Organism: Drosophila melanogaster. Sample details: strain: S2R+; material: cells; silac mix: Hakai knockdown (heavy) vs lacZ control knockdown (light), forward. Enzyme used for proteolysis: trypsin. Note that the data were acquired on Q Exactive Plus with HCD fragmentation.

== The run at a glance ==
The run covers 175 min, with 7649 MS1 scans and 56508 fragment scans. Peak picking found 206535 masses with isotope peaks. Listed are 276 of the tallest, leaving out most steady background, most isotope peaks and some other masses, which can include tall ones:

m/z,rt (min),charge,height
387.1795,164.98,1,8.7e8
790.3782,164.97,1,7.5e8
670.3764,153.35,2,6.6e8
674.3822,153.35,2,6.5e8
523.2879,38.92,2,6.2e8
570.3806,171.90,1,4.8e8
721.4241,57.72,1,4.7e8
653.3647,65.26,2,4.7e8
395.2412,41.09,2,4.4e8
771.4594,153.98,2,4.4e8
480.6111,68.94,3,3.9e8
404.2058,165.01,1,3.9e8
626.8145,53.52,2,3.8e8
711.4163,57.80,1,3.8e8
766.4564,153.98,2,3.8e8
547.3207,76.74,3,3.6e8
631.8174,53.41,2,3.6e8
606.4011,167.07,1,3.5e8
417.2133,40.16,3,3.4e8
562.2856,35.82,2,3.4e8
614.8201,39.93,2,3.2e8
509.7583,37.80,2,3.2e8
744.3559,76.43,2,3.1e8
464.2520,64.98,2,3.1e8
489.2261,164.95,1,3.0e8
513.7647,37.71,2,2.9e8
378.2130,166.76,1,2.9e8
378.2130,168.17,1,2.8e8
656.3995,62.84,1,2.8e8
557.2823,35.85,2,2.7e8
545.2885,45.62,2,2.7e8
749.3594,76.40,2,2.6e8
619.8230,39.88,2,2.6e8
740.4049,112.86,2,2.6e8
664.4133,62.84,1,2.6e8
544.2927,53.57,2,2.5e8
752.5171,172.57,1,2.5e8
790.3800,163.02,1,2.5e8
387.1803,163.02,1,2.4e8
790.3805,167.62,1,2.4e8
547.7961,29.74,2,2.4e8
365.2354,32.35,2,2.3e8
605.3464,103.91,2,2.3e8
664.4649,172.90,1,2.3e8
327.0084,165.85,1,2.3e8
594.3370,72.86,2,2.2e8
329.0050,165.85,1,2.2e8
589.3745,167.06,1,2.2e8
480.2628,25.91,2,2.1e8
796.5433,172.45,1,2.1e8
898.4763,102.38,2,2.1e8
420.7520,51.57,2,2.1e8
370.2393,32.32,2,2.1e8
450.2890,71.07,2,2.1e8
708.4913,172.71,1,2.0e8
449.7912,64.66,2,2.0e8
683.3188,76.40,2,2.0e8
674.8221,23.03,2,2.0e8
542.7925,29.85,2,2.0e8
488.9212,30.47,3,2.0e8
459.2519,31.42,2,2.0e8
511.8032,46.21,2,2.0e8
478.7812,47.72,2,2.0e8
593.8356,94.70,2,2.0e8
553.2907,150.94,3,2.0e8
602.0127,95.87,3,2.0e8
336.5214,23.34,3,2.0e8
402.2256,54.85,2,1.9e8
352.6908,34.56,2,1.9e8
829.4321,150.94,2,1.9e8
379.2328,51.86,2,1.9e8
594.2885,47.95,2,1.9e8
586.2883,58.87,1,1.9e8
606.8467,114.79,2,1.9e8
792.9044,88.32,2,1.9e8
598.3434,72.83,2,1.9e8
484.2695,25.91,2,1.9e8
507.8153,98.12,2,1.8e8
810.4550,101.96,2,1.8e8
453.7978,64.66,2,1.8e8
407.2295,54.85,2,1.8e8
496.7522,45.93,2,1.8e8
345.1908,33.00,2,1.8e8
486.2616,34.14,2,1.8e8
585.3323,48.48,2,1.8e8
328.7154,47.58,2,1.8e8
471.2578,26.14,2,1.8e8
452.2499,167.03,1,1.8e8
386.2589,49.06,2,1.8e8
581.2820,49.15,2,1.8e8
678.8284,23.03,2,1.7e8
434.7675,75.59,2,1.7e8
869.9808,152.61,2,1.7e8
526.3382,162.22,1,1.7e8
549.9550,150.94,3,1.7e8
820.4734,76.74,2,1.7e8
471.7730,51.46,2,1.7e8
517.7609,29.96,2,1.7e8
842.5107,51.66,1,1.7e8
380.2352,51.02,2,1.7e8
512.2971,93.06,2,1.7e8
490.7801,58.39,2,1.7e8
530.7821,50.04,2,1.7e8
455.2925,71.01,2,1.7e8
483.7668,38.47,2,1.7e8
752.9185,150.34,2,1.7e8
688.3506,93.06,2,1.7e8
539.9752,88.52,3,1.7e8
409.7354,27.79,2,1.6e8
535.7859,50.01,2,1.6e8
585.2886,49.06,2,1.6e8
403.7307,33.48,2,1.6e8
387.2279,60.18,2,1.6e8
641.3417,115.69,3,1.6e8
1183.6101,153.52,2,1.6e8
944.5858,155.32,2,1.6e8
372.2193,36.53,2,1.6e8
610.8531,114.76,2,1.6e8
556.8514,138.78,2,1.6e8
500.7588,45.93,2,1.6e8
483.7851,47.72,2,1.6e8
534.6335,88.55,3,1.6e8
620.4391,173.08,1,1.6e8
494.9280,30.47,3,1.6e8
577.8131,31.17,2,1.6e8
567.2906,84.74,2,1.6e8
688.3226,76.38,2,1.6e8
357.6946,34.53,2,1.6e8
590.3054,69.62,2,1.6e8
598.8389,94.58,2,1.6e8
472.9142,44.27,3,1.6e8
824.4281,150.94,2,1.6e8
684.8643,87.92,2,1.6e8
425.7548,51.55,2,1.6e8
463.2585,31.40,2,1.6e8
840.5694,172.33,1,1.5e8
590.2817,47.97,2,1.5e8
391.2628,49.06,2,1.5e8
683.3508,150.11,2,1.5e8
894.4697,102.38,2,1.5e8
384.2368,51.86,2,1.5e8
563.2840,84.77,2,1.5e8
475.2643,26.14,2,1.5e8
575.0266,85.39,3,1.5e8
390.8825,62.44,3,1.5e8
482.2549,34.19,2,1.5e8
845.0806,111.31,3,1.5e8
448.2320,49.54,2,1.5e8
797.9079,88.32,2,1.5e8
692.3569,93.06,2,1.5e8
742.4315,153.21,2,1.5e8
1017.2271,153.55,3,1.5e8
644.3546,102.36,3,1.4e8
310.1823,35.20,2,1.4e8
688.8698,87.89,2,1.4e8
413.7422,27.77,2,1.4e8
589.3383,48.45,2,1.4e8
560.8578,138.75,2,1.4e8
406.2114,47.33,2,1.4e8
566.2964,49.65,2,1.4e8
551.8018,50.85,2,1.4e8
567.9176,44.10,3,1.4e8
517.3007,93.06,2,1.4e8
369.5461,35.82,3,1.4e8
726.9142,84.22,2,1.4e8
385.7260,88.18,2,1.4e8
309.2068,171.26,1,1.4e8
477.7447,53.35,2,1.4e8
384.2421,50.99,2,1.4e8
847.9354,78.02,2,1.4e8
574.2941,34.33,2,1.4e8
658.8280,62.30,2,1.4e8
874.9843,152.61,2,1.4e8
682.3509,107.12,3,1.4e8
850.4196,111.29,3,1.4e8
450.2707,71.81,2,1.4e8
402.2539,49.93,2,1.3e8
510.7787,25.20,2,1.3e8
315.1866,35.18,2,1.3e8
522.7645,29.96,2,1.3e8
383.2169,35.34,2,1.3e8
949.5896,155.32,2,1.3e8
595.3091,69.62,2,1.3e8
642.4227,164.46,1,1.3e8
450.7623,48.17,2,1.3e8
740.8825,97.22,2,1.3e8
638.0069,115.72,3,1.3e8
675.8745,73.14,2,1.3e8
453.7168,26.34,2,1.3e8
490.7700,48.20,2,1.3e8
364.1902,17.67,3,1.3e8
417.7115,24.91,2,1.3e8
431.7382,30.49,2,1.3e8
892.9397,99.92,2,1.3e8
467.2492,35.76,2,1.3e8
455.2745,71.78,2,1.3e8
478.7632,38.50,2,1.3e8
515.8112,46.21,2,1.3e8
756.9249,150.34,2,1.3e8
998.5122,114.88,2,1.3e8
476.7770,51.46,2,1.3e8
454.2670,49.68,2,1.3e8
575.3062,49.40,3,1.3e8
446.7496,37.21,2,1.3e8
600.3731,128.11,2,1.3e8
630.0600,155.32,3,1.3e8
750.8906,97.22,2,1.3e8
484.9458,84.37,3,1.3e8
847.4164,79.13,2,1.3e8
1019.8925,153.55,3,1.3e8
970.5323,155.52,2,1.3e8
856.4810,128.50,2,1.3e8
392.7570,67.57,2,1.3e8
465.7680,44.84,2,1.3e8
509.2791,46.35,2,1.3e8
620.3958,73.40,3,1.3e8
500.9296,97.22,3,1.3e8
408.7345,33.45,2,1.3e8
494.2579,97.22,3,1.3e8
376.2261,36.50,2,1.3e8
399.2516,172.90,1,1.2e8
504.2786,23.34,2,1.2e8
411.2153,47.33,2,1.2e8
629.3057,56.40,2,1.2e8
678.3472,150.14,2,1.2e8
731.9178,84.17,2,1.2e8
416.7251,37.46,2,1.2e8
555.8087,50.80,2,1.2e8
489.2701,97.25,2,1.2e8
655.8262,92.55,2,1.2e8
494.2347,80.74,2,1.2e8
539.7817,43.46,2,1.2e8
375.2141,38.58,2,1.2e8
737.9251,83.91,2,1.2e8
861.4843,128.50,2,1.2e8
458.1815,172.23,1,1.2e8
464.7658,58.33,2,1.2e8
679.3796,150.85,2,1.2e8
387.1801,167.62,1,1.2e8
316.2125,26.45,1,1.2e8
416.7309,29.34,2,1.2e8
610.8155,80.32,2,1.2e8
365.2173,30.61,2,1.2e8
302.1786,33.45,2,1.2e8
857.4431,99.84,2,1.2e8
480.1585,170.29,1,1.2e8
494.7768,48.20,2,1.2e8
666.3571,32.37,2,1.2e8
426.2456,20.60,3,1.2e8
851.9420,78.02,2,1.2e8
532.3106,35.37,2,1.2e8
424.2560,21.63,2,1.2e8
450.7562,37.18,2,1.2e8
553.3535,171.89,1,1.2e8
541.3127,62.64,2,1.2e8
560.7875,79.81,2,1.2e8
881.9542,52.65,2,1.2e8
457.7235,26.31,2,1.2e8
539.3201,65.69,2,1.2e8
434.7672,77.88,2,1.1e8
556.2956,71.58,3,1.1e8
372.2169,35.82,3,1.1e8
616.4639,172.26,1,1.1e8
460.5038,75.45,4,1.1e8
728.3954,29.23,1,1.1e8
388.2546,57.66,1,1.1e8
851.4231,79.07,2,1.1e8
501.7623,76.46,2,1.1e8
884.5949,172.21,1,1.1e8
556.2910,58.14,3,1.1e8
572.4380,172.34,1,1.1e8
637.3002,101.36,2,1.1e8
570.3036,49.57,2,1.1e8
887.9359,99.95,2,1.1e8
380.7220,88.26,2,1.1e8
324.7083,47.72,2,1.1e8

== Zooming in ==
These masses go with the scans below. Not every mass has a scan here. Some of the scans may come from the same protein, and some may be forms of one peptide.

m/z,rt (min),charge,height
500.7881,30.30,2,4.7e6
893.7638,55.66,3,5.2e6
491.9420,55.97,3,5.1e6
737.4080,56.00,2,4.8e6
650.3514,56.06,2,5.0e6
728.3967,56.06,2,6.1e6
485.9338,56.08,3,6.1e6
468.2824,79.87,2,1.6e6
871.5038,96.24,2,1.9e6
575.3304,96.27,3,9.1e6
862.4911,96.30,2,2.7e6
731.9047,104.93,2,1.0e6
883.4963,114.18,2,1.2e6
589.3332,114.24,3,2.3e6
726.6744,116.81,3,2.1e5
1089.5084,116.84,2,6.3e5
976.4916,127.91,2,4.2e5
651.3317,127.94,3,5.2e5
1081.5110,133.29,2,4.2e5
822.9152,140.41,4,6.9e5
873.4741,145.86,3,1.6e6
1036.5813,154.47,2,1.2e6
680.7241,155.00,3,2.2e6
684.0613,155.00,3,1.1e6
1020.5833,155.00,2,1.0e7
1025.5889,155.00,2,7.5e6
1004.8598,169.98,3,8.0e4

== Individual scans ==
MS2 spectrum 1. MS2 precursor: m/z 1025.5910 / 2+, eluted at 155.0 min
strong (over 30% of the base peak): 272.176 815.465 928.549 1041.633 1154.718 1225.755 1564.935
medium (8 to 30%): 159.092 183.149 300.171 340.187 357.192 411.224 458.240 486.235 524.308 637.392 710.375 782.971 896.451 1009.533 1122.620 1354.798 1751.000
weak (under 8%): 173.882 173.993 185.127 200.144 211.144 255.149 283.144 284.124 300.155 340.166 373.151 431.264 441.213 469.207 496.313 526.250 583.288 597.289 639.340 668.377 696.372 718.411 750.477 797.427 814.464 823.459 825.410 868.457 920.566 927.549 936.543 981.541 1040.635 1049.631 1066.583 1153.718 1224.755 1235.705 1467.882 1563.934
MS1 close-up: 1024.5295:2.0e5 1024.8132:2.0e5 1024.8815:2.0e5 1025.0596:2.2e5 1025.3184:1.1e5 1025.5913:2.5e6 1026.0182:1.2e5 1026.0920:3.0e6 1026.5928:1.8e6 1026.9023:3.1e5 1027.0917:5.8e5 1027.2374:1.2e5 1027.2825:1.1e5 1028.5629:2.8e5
Peak identities:
  185.13 y1 +R[Label:13C(6)15N(4)]
  431.26 y3 +FV
  718.41 y6 +SSL
  815.47 y7 +P
  928.55 y8 +I
  1041.63 y9 +I
  1154.72 y10 +I
  1225.76 y11 +A
  1354.80 y12 +E
  1467.88 y13 +I
  1564.94 y14 +P
  782.97 y14++
  1751.00 y16 +GE
  300.17 b2 +WL
  357.19 b3 +G
  486.24 b4 +E
  583.29 b5 +P
  696.37 b6 +I
  825.41 b7 +E
  896.45 b8 +A
  1009.53 b9 +I
  1122.62 b10 +I
  1235.71 b11 +I
  272.18 a2
  458.24 a4
  668.38 a6
  868.46 a8
  981.54 a9
  183.15 internal-PI-CO
  211.14 internal-PI
  284.12 internal-GEP
  300.16 internal-LGE
  340.19 internal-EPI
  411.22 internal-PIEA
  524.31 internal-PIEAI
  637.39 internal-PIEAII
  159.09 imm(W)
Peptide candidates:
1) WLGEPIEAIIIPSSLFVR[Label:13C(6)15N(4)], 99%
From: Protein arginine N-methyltransferase 5 (csul, Q9U6Y9)

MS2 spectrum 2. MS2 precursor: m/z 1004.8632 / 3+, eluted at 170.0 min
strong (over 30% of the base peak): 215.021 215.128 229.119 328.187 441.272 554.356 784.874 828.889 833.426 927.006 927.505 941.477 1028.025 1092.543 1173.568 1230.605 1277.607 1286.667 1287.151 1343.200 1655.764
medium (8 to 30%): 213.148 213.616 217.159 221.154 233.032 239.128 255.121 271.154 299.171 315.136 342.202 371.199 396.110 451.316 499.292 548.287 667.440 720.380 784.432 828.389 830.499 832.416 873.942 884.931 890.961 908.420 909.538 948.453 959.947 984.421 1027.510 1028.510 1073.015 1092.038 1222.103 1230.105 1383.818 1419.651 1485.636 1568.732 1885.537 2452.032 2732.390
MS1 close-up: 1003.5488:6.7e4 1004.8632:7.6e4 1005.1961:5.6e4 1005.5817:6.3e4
Peak identities: nothing assigned
Peptide candidates: not identified

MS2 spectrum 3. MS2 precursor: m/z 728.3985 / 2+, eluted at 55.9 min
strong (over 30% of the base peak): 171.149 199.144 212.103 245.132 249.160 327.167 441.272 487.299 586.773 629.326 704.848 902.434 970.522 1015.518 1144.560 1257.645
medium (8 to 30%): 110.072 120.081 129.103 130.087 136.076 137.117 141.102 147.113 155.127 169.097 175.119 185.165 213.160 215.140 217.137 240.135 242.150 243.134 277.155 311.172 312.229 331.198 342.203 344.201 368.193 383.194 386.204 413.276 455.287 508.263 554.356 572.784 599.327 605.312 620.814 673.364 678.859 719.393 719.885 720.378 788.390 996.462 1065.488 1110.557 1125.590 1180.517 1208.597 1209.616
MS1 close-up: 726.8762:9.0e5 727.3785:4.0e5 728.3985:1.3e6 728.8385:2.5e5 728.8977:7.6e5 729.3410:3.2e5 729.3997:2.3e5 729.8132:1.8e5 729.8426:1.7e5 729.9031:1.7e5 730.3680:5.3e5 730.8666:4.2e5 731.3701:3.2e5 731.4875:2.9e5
Peak identities:
  147.11 y1 +K
  331.20 y3 +PS
  487.30 y4 +R
  673.36 y6 +AD
  788.39 y7 +D
  902.43 y8 +N
  1015.52 y9 +L
  508.26 y9++
  1144.56 y10 +E
  572.78 y10++
  1257.65 y11 +I
  629.33 y11++
  678.86 y12++ +V
  199.14 b2 +VV
  312.23 b3 +I
  441.27 b4 +E
  554.36 b5 +L
  1125.59 b10
  129.10 y1-H2O
  130.09 y1-NH3
  620.81 y11-NH3++
  171.15 a2
  413.28 a4
  719.39 precursor-H2O++
  719.89 precursor-NH3++
  185.17 internal-VI-CO
  213.16 internal-VI
  215.14 internal-IE-CO
  243.13 internal-IE
  342.20 internal-VIE
  455.29 internal-VIEL
Peptide candidates:
1) VVIELNDADRPSK, 99%
From: Protein arginine N-methyltransferase 5 (csul, Q9U6Y9)

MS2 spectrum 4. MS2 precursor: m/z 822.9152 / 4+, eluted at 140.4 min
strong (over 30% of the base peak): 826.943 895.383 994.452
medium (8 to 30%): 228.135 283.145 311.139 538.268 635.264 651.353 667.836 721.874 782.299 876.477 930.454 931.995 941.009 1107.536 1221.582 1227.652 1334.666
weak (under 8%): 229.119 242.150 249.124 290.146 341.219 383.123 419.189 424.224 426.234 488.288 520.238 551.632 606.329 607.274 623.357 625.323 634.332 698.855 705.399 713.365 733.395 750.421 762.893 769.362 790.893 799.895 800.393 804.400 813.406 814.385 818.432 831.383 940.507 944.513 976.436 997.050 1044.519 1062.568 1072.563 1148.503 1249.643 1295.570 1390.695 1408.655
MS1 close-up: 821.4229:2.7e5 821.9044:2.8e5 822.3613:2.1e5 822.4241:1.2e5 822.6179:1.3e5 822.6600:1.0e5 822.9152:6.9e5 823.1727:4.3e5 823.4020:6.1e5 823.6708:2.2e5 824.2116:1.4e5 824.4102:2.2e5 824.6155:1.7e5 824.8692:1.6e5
Peak identities:
  1227.65 y10
  721.87 y12++ +TN
  826.94 y14++ +PI
  551.63 y14+++
  876.48 y15++ +V
  940.51 y16++ +Q
  997.05 y17++ +I
  607.27 b5
  1148.50 b10
  1295.57 b11 +F
  1408.66 b12 +I
  713.37 y12-NH3++
  818.43 y14-NH3++
  932.00 y16-NH3++
  341.22 internal-IQV
  426.23 internal-PITN
  488.29 internal-FIQV
  941.01 y16++ isotope
Peptide candidates:
1) TKDDFPSGNWFIQVPITNPELATFEHRK isolated at M+1, 50%
2) TKDDFPSGNWFIQ[Deamidated]VPITNPELATFEHRK, 40%
Either deamidation, or the instrument picked a heavier isotope.
From: Protein arginine N-methyltransferase 5 (csul, Q9U6Y9)

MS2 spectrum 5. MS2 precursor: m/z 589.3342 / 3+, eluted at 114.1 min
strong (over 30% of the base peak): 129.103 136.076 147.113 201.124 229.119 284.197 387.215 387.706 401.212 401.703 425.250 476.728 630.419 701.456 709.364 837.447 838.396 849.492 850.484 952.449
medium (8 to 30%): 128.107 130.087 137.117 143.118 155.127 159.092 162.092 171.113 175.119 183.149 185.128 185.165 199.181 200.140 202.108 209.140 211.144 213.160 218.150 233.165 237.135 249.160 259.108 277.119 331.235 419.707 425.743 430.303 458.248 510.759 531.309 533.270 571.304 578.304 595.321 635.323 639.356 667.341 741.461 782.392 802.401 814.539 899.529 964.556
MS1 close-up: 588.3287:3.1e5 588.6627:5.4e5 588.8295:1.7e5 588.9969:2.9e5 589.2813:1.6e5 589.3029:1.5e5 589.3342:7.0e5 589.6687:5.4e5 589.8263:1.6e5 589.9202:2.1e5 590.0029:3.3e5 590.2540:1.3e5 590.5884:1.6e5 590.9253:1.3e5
Peak identities:
  147.11 y1 +K
  218.15 y2 +A
  331.24 y3 +L
  430.30 y4 +V
  630.42 y6 +SI
  701.46 y7 +A
  814.54 y8 +L
  595.32 b5
  709.36 b6 +N
  419.71 b7++ +E
  952.45 b8 +N
  476.73 b8++
  533.27 b9++ +L
  129.10 y1-H2O
  130.09 y1-NH3
  200.14 y2-H2O
  201.12 y2-NH3
  128.11 a1
  284.20 internal-VLA
Peptide candidates:
1) [Acetyl]-LRGPENENLASIVLAK, 70%
From: Protein arginine N-methyltransferase 5 (csul, Q9U6Y9), if the peptide is right

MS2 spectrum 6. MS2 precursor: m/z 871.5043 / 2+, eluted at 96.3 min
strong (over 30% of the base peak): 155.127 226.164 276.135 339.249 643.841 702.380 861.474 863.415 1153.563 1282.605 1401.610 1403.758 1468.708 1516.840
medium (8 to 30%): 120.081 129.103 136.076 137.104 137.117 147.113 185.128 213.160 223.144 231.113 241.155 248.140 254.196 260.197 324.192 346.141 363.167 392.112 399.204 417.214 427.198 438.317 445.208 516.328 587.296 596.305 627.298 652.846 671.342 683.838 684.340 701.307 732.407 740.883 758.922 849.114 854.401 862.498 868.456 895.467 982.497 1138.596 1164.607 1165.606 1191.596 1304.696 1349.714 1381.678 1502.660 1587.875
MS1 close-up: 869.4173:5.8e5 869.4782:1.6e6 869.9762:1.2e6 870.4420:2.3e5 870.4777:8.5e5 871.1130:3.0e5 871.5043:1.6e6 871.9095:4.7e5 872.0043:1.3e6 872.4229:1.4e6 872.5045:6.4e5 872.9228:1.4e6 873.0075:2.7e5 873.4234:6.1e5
Peak identities:
  155.13 y1 +K[Label:13C(6)15N(2)]
  226.16 y2 +A
  339.25 y3 +L
  438.32 y4 +V
  1191.60 b11
  596.31 b11++
  1304.70 b12 +I
  652.85 b12++
  1403.76 b13 +V
  702.38 b13++
  1516.84 b14 +L
  758.92 b14++
  1587.88 b15 +A
  137.12 y1-H2O
  587.30 b11-H2O++
  643.84 b12-H2O++
  862.50 precursor-H2O++
Peptide candidates:
1) LR[Label:13C(6)15N(4)]GPENENLASIVLAK[Label:13C(6)15N(2)], 55%
From: Protein arginine N-methyltransferase 5 (csul, Q9U6Y9), if the peptide is right

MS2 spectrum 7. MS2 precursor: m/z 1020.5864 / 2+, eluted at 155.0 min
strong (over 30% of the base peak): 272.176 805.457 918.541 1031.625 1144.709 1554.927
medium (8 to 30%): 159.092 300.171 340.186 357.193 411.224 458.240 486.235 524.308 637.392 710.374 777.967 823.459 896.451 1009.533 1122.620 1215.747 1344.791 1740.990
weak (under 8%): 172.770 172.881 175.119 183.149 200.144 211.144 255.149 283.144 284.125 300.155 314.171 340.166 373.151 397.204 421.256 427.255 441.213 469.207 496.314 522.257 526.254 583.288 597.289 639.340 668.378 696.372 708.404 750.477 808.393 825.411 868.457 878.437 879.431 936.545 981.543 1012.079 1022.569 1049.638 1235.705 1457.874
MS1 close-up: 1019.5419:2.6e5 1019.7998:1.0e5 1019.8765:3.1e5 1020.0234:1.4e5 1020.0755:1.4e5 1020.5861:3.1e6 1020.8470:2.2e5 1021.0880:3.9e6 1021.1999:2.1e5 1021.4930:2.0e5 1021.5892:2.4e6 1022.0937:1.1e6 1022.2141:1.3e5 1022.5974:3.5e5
Relative to scan 1, the neutral mass is about 10.01 Da lighter. Shared peaks include scan 1's b4, b5, b6, b7, b8, b9, b10 and b11. Shifted by that mass: that scan's y1 to 175.12, y3 to 421.26, y6 to 708.40, y7 to 805.46, y8 to 918.54.
Peak identities:
  175.12 y1 +R
  421.26 y3 +FV
  708.40 y6 +SSL
  805.46 y7 +P
  918.54 y8 +I
  1031.63 y9 +I
  1144.71 y10 +I
  1215.75 y11 +A
  1344.79 y12 +E
  1457.87 y13 +I
  1554.93 y14 +P
  777.97 y14++
  1740.99 y16 +GE
  300.17 b2 +WL
  357.19 b3 +G
  486.24 b4 +E
  583.29 b5 +P
  696.37 b6 +I
  825.41 b7 +E
  896.45 b8 +A
  1009.53 b9 +I
  1122.62 b10 +I
  1235.71 b11 +I
  878.44 b8-H2O
  272.18 a2
  458.24 a4
  668.38 a6
  868.46 a8
  981.54 a9
  183.15 internal-PI-CO
  211.14 internal-PI
  284.13 internal-GEP
  300.16 internal-LGE
  314.17 internal-IEA
  340.19 internal-EPI
  411.22 internal-PIEA
  427.26 internal-IEAI
  524.31 internal-PIEAI
  637.39 internal-PIEAII
  159.09 imm(W)
Peptide candidates:
1) WLGEPIEAIIIPSSLFVR, 99%
From: Protein arginine N-methyltransferase 5 (csul, Q9U6Y9)

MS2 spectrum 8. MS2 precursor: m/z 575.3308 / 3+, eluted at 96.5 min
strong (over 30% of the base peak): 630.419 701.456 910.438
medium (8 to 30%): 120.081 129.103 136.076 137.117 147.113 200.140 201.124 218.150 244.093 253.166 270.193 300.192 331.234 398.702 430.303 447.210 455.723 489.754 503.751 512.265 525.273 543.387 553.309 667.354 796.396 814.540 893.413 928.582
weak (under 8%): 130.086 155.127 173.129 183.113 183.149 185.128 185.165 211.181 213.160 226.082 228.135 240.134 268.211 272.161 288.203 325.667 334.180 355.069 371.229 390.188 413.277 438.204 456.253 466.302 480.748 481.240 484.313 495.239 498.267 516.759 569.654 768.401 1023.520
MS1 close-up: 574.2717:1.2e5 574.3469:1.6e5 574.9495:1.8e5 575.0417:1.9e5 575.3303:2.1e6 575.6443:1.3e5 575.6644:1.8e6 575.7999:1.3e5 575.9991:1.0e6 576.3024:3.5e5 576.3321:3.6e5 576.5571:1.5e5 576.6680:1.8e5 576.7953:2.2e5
Peak identities:
  147.11 y1 +K
  218.15 y2 +A
  331.23 y3 +L
  430.30 y4 +V
  543.39 y5 +I
  630.42 y6 +S
  701.46 y7 +A
  814.54 y8 +L
  928.58 y9 +N
  270.19 b2 +LR
  553.31 b5 +GPE
  667.35 b6 +N
  334.18 b6++
  796.40 b7 +E
  398.70 b7++
  910.44 b8 +N
  455.72 b8++
  1023.52 b9 +L
  512.27 b9++
  129.10 y1-H2O
  130.09 y1-NH3
  200.14 y2-H2O
  201.12 y2-NH3
  413.28 y4-NH3
  253.17 b2-NH3
  325.67 b6-NH3++
  390.19 b7-NH3++
  893.41 b8-NH3
  447.21 b8-NH3++
  503.75 b9-NH3++
  768.40 a7
  569.65 precursor-NH3+++
  185.13 internal-LA
  185.17 internal-IV-CO
  213.16 internal-IV
  226.08 internal-EN-H2O
  228.14 internal-NL
  244.09 internal-EN
  272.16 internal-LAS
  300.19 internal-SIV
  371.23 internal-ASIV
Peptide candidates:
1) LRGPENENLASIVLAK, 99%
From: Protein arginine N-methyltransferase 5 (csul, Q9U6Y9)

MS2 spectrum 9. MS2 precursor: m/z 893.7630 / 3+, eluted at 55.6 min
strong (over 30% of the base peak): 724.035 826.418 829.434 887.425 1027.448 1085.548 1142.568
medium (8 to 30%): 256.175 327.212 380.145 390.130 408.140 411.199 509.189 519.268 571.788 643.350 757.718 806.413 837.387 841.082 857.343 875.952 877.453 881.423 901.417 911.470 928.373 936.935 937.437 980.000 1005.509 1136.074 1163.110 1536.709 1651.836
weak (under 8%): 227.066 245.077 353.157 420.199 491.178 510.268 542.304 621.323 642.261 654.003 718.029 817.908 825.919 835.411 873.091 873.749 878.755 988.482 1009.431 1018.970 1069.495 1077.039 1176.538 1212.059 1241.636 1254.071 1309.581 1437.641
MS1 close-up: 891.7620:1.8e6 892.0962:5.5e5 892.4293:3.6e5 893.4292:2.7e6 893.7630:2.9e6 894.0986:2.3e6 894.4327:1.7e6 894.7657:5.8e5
Peak identities: nothing assigned
Peptide candidates: none found

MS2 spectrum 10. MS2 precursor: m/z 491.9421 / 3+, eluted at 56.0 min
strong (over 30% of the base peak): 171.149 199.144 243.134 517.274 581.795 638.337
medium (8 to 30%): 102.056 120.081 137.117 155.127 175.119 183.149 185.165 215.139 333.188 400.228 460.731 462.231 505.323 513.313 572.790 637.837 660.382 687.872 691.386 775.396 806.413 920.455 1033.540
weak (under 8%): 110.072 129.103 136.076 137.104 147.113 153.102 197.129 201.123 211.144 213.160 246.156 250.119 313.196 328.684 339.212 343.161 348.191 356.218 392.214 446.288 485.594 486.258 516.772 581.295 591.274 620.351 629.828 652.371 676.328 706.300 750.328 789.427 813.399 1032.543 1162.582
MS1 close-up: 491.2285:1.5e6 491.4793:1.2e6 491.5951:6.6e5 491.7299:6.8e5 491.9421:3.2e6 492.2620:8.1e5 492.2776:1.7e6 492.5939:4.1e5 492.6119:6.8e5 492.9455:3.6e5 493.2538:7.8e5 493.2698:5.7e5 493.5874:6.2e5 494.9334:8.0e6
Against scan 3, the neutral mass is about 18.02 Da heavier. Shared peaks include scan 3's b2. Moved by the same mass: scan 3's y4 to 505.32, y6 to 691.39, y7 to 806.41, y8 to 920.46, y9 to 1033.54.
Peak identities:
  155.13 y1 +K[Label:13C(6)15N(2)]
  339.21 y3 +PS
  505.32 y4 +R[Label:13C(6)15N(4)]
  620.35 y5 +D
  691.39 y6 +A
  806.41 y7 +D
  920.46 y8 +N
  460.73 y8++
  1033.54 y9 +L
  517.27 y9++
  1162.58 y10 +E
  581.80 y10++
  638.34 y11++ +I
  687.87 y12++ +V
  199.14 b2 +VV
  137.12 y1-H2O
  572.79 y10-H2O++
  629.83 y11-NH3++
  171.15 a2
  185.17 internal-VI-CO
  213.16 internal-VI
  215.14 internal-IE-CO
  243.13 internal-IE
  343.16 internal-LND
  356.22 internal-IEL
  102.06 imm(E)
Peptide candidates:
1) VVIELNDADR[Label:13C(6)15N(4)]PSK[Label:13C(6)15N(2)], 99%
From: Protein arginine N-methyltransferase 5 (csul, Q9U6Y9)

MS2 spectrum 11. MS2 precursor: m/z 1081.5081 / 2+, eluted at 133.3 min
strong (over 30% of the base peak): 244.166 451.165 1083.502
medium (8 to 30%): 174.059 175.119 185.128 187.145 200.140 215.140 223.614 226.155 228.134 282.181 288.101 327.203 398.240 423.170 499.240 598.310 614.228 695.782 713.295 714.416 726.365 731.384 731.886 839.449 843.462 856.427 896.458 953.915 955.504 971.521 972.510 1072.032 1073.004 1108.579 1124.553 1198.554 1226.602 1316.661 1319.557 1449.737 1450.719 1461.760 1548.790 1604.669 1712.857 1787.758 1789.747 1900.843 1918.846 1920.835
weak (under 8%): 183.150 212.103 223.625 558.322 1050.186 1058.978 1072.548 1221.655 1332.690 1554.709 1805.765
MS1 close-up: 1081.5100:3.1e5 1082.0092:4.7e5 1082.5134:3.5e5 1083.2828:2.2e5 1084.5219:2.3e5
Peak identities:
  244.17 y2 +PK
  558.32 y5 +NSI
  714.42 y7 +GV
  843.46 y8 +E
  971.52 y9 +Q
  1108.58 y10 +H
  1221.66 y11 +L
  1548.79 y13 +VC[Nethylmaleimide]
  856.43 y14++ +Y
  174.06 b1 +[Acetyl]-M
  288.10 b2 +N
  451.17 b3 +Y
  614.23 b4 +Y
  713.30 b5 +V
  1319.56 b9
  1805.77 b14
  1918.85 b15 +I
  226.16 y2-H2O
  1787.76 b14-H2O
  1900.84 b15-H2O
  423.17 a3
  1073.00 precursor-NH3++
Peptide candidates:
1) [Acetyl]-MNYYVC[Nethylmaleimide]LHQEGVNSIPK, 99%
From: Protein arginine N-methyltransferase 5 (csul, Q9U6Y9)

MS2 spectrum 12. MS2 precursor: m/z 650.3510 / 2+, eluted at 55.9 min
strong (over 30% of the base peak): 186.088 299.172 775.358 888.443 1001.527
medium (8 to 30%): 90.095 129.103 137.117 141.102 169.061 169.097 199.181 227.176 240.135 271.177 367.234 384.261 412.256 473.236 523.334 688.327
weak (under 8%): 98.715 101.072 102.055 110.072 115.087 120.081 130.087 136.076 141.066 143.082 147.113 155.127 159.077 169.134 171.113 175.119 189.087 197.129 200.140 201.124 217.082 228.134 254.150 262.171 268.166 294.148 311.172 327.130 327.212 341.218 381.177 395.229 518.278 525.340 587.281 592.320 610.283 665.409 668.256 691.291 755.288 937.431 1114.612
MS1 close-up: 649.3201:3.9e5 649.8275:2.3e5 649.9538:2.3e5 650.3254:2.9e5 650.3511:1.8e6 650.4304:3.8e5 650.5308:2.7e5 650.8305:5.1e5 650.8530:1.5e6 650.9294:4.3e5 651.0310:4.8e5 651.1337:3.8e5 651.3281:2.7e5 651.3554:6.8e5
Peak identities:
  147.11 y1 +K
  473.24 y4 +PND
  587.28 y5 +N
  688.33 y6 +T
  775.36 y7 +S
  888.44 y8 +I
  1001.53 y9 +I
  1114.61 y10 +I
  186.09 b2 +AN
  299.17 b3 +I
  412.26 b4 +I
  525.34 b5 +I
  129.10 y1-H2O
  130.09 y1-NH3
  169.06 b2-NH3
  395.23 b4-NH3
  271.18 a3
  384.26 a4
  189.09 internal-ST
  199.18 internal-II-CO
  200.14 internal-NI-CO
  201.12 internal-IS
  227.18 internal-II
  228.13 internal-NI
  327.13 internal-PND
  341.22 internal-NII
Peptide candidates:
1) ANIIISTNPNDK, 99%
From: Protein arginine N-methyltransferase 5 (csul, Q9U6Y9)

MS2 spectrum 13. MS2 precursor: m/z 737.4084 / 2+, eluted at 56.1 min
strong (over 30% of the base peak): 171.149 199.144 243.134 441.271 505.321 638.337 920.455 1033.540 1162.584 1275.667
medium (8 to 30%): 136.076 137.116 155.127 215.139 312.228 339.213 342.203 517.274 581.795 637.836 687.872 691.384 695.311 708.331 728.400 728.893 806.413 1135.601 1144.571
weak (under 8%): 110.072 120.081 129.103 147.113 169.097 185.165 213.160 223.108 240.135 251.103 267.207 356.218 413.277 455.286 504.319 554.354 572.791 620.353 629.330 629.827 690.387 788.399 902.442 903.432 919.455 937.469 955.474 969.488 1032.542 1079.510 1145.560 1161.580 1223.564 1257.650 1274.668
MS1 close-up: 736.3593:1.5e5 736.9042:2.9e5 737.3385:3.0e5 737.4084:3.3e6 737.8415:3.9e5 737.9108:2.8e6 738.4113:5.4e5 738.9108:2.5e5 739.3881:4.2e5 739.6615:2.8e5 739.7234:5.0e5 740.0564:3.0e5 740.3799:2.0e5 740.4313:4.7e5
Same neutral mass as scan 10, in a different charge state and at about the same time. Recurring here: scan 10's y7, y8, y9, y9++, y10, y10++, y11++ and y12++.
Peak identities:
  155.13 y1 +K[Label:13C(6)15N(2)]
  339.21 y3 +PS
  505.32 y4 +R[Label:13C(6)15N(4)]
  620.35 y5 +D
  691.38 y6 +A
  806.41 y7 +D
  920.46 y8 +N
  1033.54 y9 +L
  517.27 y9++
  1162.58 y10 +E
  581.80 y10++
  1275.67 y11 +I
  638.34 y11++
  687.87 y12++ +V
  199.14 b2 +VV
  312.23 b3 +I
  441.27 b4 +E
  554.35 b5 +L
  969.49 b9
  1135.60 b10 +R[Label:13C(6)15N(4)]
  137.12 y1-H2O
  788.40 y7-H2O
  902.44 y8-H2O
  903.43 y8-NH3
  1144.57 y10-H2O
  1145.56 y10-NH3
  572.79 y10-H2O++
  1257.65 y11-H2O
  629.33 y11-H2O++
  629.83 y11-NH3++
  171.15 a2
  413.28 a4
  728.40 precursor-H2O++
  728.89 precursor-NH3++
  185.17 internal-VI-CO
  213.16 internal-VI
  215.14 internal-IE-CO
  243.13 internal-IE
  342.20 internal-VIE
  356.22 internal-IEL
  455.29 internal-VIEL
Peptide candidates:
1) VVIELNDADR[Label:13C(6)15N(4)]PSK[Label:13C(6)15N(2)], 99%
From: Protein arginine N-methyltransferase 5 (csul, Q9U6Y9)

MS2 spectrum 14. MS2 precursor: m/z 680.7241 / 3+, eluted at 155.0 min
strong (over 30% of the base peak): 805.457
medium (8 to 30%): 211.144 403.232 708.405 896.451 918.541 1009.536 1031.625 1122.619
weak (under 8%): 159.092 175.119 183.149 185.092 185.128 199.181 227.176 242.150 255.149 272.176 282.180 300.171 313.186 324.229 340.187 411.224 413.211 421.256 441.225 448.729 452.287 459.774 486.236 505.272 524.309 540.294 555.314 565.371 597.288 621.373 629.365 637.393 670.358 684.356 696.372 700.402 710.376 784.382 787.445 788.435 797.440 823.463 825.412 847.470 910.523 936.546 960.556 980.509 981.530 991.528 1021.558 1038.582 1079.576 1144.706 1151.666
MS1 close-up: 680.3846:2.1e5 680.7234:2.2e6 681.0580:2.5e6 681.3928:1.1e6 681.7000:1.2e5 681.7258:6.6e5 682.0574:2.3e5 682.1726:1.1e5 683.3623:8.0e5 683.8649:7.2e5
The same neutral mass as scan 7, in a different charge state and at about the same time. Recurring here: that scan's b10, y1, y3, y6, y7, y8, y9 and y10.
Peak identities:
  175.12 y1 +R
  421.26 y3 +FV
  621.37 y5 +SL
  708.41 y6 +S
  805.46 y7 +P
  403.23 y7++
  918.54 y8 +I
  459.77 y8++
  1031.63 y9 +I
  1144.71 y10 +I
  300.17 b2 +WL
  486.24 b4 +GE
  696.37 b6 +PI
  825.41 b7 +E
  896.45 b8 +A
  1009.54 b9 +I
  1122.62 b10 +I
  787.45 y7-H2O
  788.44 y7-NH3
  991.53 b9-H2O
  272.18 a2
  183.15 internal-PI-CO
  185.09 internal-PS
  185.13 internal-AI
  199.18 internal-II-CO
  211.14 internal-PI
  227.18 internal-II
  324.23 internal-IIP
  340.19 internal-EPI
  411.22 internal-PIEA
  524.31 internal-PIEAI
  637.39 internal-PIEAII
  159.09 imm(W)
Peptide candidates:
1) WLGEPIEAIIIPSSLFVR, 99%
From: Protein arginine N-methyltransferase 5 (csul, Q9U6Y9)

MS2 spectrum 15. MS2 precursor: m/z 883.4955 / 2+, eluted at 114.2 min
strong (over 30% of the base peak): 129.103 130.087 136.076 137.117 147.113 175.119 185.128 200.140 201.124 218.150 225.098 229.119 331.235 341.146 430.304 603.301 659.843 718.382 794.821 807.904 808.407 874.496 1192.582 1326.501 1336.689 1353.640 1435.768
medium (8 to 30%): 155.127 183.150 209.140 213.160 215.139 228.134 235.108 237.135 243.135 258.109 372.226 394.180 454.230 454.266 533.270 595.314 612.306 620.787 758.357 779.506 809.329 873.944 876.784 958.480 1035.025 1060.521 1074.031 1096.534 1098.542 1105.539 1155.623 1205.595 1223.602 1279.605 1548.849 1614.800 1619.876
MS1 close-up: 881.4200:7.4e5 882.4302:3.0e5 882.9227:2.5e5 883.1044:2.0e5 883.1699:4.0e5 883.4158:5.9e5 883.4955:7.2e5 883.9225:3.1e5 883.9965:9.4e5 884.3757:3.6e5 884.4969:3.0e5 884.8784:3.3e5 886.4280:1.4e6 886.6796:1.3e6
Peak identities: nothing assigned
Peptide candidates: unidentified

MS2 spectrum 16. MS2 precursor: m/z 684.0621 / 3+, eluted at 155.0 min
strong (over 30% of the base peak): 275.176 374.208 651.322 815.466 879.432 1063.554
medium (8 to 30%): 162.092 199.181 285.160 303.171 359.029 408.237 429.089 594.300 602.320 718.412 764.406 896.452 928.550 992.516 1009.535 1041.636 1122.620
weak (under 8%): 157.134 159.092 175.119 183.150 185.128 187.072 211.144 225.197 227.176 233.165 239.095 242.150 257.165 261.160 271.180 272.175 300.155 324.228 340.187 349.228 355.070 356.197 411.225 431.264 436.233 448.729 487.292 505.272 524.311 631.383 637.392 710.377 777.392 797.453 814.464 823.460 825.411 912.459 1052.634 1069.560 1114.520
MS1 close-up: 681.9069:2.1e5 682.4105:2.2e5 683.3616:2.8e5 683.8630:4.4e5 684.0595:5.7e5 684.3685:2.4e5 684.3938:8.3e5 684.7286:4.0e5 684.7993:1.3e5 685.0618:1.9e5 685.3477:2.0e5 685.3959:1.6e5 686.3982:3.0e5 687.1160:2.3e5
Same neutral mass as scan 1, in a different charge state and at about the same time. Recurring here: that scan's b9, b10, y1, y3, y6, y7, y8 and y9.
Peak identities:
  185.13 y1 +R[Label:13C(6)15N(4)]
  431.26 y3 +FV
  631.38 y5 +SL
  718.41 y6 +S
  815.47 y7 +P
  408.24 y7++
  928.55 y8 +I
  1041.64 y9 +I
  825.41 b7
  896.45 b8 +A
  1009.54 b9 +I
  1122.62 b10 +I
  797.45 y7-H2O
  272.18 a2
  300.16 internal-LGE
  324.23 internal-IIP
  340.19 internal-EPI
  411.23 internal-PIEA
  524.31 internal-PIEAI
  637.39 internal-PIEAII
  159.09 imm(W)
Peptide candidates:
1) WLGEPIEAIIIPSSLFVR[Label:13C(6)15N(4)], 99%
From: Protein arginine N-methyltransferase 5 (csul, Q9U6Y9)

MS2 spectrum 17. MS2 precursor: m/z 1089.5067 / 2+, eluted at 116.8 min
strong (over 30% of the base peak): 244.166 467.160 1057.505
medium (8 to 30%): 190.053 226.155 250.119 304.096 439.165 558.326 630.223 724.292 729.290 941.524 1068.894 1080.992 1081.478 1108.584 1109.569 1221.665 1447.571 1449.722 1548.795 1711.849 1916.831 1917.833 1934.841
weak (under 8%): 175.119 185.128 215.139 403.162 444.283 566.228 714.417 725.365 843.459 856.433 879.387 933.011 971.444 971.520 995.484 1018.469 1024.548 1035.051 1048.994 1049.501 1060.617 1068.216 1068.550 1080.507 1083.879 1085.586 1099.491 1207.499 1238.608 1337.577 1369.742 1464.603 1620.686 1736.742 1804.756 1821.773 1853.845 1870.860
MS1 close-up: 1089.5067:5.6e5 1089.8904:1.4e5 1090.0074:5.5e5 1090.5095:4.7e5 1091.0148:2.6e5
Relative to scan 11, this peptide measures about 16.00 Da heavier. The peaks in common include scan 11's y5, y7, y8, y9, y10, y11, y13 and y14++. Moved by the same mass: that scan's b1 to 190.05, b2 to 304.10, b3 to 467.16, b4 to 630.22, b5 to 729.29.
Peak identities:
  244.17 y2 +PK
  444.28 y4 +SI
  558.33 y5 +N
  714.42 y7 +GV
  843.46 y8 +E
  971.52 y9 +Q
  1108.58 y10 +H
  1221.67 y11 +L
  1449.72 y12 +C[Nethylmaleimide]
  725.37 y12++
  1548.80 y13 +V
  1711.85 y14 +Y
  856.43 y14++
  190.05 b1 +[Acetyl]-M[Oxidation]
  304.10 b2 +N
  467.16 b3 +Y
  630.22 b4 +Y
  729.29 b5 +V
  1207.50 b8 +C[Nethylmaleimide]LH
  1464.60 b10 +QE
  1620.69 b12 +GV
  1821.77 b14 +NS
  1934.84 b15 +I
  226.16 y2-H2O
  403.16 b3-CH4SO
  566.23 b4-CH4SO
  1447.57 b10-NH3
  724.29 b10-NH3++
  1804.76 b14-NH3
  1870.86 b15-CH4SO
  1916.83 b15-H2O
  1917.83 b15-NH3
  439.17 a3
  1057.51 precursor-CH4SO++
  1080.51 precursor-H2O++
  1080.99 precursor-NH3++
Peptide candidates:
1) [Acetyl]-M[Oxidation]NYYVC[Nethylmaleimide]LHQEGVNSIPK, 99%
From: Protein arginine N-methyltransferase 5 (csul, Q9U6Y9)

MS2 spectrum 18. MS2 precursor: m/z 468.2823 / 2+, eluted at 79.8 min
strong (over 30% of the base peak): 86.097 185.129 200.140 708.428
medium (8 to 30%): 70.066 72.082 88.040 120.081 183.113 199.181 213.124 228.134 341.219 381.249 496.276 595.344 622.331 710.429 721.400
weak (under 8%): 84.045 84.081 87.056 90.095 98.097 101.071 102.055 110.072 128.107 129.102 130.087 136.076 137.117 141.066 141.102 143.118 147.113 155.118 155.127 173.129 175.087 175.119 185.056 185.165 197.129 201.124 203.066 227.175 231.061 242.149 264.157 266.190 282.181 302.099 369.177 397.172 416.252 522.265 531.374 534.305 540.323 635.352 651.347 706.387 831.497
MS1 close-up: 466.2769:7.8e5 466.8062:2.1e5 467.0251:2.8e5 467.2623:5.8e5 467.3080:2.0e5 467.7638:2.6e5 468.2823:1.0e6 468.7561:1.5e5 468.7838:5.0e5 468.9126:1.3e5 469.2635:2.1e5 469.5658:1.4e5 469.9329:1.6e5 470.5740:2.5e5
Peak identities:
  185.13 y1 +R[Label:13C(6)15N(4)]
  282.18 y2 +P
  381.25 y3 +V
  496.28 y4 +D
  595.34 y5 +V
  708.43 y6 +L
  228.13 b2 +NL
  341.22 b3 +L
  87.06 a1
  200.14 a2
  197.13 internal-VP
  199.18 internal-LL-CO
  227.18 internal-LL
  70.07 imm(P)
  72.08 imm(V)
  86.10 imm(L/I)
  88.04 imm(D)
Peptide candidates:
1) NLLVDVPR[Label:13C(6)15N(4)], 99%
From: IP14421p (pfk, Q3KN35)

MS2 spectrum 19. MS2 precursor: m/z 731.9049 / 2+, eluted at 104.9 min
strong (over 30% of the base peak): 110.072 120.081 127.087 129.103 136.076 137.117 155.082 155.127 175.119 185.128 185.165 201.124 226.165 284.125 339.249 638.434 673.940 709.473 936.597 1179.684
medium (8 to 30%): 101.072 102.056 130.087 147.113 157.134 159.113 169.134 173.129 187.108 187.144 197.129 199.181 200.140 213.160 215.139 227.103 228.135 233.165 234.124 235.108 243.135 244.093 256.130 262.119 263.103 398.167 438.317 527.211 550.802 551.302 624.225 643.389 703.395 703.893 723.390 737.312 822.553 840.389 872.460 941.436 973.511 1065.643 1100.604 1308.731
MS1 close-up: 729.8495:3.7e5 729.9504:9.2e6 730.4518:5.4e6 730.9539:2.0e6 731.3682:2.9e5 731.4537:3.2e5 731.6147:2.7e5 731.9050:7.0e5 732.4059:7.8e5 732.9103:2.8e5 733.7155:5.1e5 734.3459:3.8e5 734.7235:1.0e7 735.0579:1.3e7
Peak identities:
  155.13 y1 +K[Label:13C(6)15N(2)]
  226.17 y2 +A
  339.25 y3 +L
  438.32 y4 +V
  638.43 y6 +SI
  709.47 y7 +A
  822.55 y8 +L
  936.60 y9 +N
  1065.64 y10 +E
  1179.68 y11 +N
  1308.73 y12 +E
  703.40 y13++ +P
  155.08 b2 +GP
  284.13 b3 +E
  398.17 b4 +N
  527.21 b5 +E
  137.12 y1-H2O
  624.23 b6-NH3
  737.31 b7-NH3
  127.09 a2
  256.13 a3
  723.39 precursor-NH3++
  102.06 imm(E)
  703.89 y13++ isotope
Peptide candidates:
1) GPENENLASIVLAK[Label:13C(6)15N(2)], 99%
From: Protein arginine N-methyltransferase 5 (csul, Q9U6Y9)

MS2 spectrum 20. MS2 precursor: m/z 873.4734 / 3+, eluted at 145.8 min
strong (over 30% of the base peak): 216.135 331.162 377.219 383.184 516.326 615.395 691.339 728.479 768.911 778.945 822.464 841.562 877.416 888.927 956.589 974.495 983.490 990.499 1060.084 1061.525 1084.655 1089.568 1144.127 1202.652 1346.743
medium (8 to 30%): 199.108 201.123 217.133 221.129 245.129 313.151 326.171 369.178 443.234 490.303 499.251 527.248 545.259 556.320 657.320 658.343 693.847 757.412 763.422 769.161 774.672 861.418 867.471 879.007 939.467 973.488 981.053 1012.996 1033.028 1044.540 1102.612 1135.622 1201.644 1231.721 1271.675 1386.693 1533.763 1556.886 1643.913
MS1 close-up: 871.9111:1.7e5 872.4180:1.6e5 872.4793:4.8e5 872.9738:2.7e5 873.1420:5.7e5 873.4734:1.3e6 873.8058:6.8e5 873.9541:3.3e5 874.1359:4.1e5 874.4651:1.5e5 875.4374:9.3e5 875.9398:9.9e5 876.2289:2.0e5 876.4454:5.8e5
Peak identities: nothing assigned
Peptide candidates: not identified

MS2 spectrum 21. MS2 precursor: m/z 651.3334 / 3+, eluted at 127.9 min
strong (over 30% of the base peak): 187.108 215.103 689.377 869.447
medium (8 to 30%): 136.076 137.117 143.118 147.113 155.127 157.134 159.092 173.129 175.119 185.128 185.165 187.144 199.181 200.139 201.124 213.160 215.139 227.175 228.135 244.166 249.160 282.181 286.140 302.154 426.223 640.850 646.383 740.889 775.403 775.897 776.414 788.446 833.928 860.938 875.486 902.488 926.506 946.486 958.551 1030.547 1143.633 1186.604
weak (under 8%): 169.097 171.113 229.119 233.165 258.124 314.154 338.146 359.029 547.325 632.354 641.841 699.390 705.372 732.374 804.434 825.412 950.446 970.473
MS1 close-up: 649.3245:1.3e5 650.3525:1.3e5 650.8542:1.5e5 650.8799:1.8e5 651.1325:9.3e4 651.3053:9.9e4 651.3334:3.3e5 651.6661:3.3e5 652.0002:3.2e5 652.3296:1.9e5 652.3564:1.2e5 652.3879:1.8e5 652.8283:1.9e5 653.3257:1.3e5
Peak identities:
  175.12 y1 +R
  632.35 y5
  689.38 y6 +G
  788.45 y7 +V
  902.49 y8 +N
  1030.55 y9 +Q
  1143.63 y10 +L
  640.85 y11++ +H
  705.37 y12++ +E
  740.89 y13++ +A
  833.93 y14++ +W
  869.45 y15++ +A
  215.10 b2 +DV
  286.14 b3 +A
  732.37 y13-NH3++
  825.41 y14-NH3++
  860.94 y15-NH3++
  187.11 a2
  143.12 internal-VA-CO
  171.11 internal-VA
  200.14 internal-NL-CO
  228.14 internal-NL
  258.12 internal-AW
  338.15 internal-AEH
  159.09 imm(W)
Peptide candidates:
1) DVAWAEHLQNVGNLMVR, 99%
From: Protein arginine N-methyltransferase 5 (csul, Q9U6Y9)

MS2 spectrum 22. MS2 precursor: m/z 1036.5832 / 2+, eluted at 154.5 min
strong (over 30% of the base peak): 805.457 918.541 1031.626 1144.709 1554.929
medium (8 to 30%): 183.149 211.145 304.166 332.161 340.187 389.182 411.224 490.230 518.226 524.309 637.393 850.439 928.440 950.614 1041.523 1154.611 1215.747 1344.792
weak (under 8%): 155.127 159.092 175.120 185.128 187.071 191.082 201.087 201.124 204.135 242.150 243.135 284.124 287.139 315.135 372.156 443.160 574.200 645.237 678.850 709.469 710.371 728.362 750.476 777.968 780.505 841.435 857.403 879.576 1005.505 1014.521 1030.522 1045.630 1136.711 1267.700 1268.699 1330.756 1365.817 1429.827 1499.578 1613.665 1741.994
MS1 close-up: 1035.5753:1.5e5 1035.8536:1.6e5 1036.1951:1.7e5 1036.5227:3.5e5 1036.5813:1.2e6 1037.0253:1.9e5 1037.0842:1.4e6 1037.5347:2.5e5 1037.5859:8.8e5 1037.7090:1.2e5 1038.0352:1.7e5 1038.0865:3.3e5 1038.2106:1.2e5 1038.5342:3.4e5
Against scan 7, this peptide measures about 31.99 Da heavier. Recurring here: scan 7's y7, y8, y9, y10, y11, y12, y14 and y14++. Moved by the same mass: that scan's b2 to 332.16, b3 to 389.18, b4 to 518.23, b6 to 728.36, b7 to 857.40.
Peak identities:
  175.12 y1 +R
  805.46 y7
  918.54 y8 +I
  1031.63 y9 +I
  1144.71 y10 +I
  1215.75 y11 +A
  1344.79 y12 +E
  1554.93 y14 +PI
  777.97 y14++
  332.16 b2 +W[Dioxidation]L
  389.18 b3 +G
  518.23 b4 +E
  728.36 b6 +PI
  857.40 b7 +E
  928.44 b8 +A
  1041.52 b9 +I
  1154.61 b10 +I
  1267.70 b11 +I
  191.08 a1
  304.17 a2
  490.23 a4
  183.15 internal-PI-CO
  185.13 internal-AI
  187.07 internal-GE
  201.09 internal-EA
  201.12 internal-SL
  211.15 internal-PI
  243.14 internal-IE
  284.12 internal-GEP
  340.19 internal-EPI
  411.22 internal-PIEA
  524.31 internal-PIEAI
  637.39 internal-PIEAII
  159.09 imm(W)
  1268.70 b11 isotope
Peptide candidates:
1) W[Dioxidation]LGEPIEAIIIPSSLFVR, 90%
From: Protein arginine N-methyltransferase 5 (csul, Q9U6Y9)

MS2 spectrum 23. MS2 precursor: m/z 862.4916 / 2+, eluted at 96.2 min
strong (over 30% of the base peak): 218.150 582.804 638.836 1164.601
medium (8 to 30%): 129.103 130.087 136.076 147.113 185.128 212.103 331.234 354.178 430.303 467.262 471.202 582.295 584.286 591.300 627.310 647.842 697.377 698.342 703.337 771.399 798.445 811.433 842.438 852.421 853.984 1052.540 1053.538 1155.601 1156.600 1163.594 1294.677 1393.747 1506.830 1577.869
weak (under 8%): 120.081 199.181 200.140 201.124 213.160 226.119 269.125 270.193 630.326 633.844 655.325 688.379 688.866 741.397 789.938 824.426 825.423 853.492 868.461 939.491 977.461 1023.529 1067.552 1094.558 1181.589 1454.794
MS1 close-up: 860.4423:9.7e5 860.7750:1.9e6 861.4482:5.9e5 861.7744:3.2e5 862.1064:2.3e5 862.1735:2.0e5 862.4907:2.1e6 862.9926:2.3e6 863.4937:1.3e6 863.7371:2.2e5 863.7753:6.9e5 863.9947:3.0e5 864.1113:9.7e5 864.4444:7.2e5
Same neutral mass as scan 8, in a different charge state and at about the same time. The peaks in common include that scan's b2, b9, y1, y2, y3 and y4.
Peak identities:
  147.11 y1 +K
  218.15 y2 +A
  331.23 y3 +L
  430.30 y4 +V
  1454.79 y14
  270.19 b2 +LR
  1023.53 b9
  1094.56 b10 +A
  1181.59 b11 +S
  591.30 b11++
  1294.68 b12 +I
  647.84 b12++
  1393.75 b13 +V
  697.38 b13++
  1506.83 b14 +L
  1577.87 b15 +A
  129.10 y1-H2O
  130.09 y1-NH3
  200.14 y2-H2O
  201.12 y2-NH3
  582.30 b11-H2O++
  638.84 b12-H2O++
  688.87 b13-NH3++
  853.49 precursor-H2O++
  853.98 precursor-NH3++
  185.13 internal-LA
  213.16 internal-IV
Peptide candidates:
1) LRGPENENLASIVLAK, 99%
From: Protein arginine N-methyltransferase 5 (csul, Q9U6Y9)

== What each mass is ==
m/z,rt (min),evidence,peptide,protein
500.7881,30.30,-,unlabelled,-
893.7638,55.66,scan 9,unlabelled,-
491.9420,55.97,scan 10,VVIELNDADR[Label:13C(6)15N(4)]PSK[Label:13C(6)15N(2)],csul
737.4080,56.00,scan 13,VVIELNDADR[Label:13C(6)15N(4)]PSK[Label:13C(6)15N(2)],csul
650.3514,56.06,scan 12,ANIIISTNPNDK,csul
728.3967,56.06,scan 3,VVIELNDADRPSK,csul
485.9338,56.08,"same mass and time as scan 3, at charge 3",VVIELNDADRPSK,csul
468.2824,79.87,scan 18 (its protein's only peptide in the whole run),NLLVDVPR[Label:13C(6)15N(4)],pfk (rests on one peptide)
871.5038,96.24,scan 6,LR[Label:13C(6)15N(4)]GPENENLASIVLAK[Label:13C(6)15N(2)] (uncertain),"csul, if the peptide is right"
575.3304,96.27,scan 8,LRGPENENLASIVLAK,csul
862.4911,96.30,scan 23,LRGPENENLASIVLAK,csul
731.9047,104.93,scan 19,GPENENLASIVLAK[Label:13C(6)15N(2)],csul
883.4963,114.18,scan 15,unlabelled,-
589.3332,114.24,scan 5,[Acetyl]-LRGPENENLASIVLAK (uncertain),"csul, if the peptide is right"
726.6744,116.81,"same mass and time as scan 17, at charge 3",[Acetyl]-M[Oxidation]NYYVC[Nethylmaleimide]LHQEGVNSIPK,csul
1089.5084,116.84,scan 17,[Acetyl]-M[Oxidation]NYYVC[Nethylmaleimide]LHQEGVNSIPK,csul
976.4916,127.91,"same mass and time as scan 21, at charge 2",DVAWAEHLQNVGNLMVR,csul
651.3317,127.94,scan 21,DVAWAEHLQNVGNLMVR,csul
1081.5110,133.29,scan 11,[Acetyl]-MNYYVC[Nethylmaleimide]LHQEGVNSIPK,csul
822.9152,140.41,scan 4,TKDDFPSGNWFIQVPITNPELATFEHRK isolated at M+1 (uncertain),csul
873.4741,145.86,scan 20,unlabelled,-
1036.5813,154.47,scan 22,W[Dioxidation]LGEPIEAIIIPSSLFVR,csul
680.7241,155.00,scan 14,WLGEPIEAIIIPSSLFVR,csul
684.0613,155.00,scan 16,WLGEPIEAIIIPSSLFVR[Label:13C(6)15N(4)],csul
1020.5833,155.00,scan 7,WLGEPIEAIIIPSSLFVR,csul
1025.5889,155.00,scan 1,WLGEPIEAIIIPSSLFVR[Label:13C(6)15N(4)],csul
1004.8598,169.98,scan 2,unlabelled,-

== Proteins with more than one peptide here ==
- Scans 1, 3, 4, 7, 8, 10, 11, 12, 13, 14, 16, 17, 19, 21, 22 and 23: 8 peptides of Protein arginine N-methyltransferase 5 (csul, Q9U6Y9). These scans cover residues 1-17, 91-151, 185-197, 203-220 and 244-255 of its 610 residues. Scans 5 and 6 may belong here too.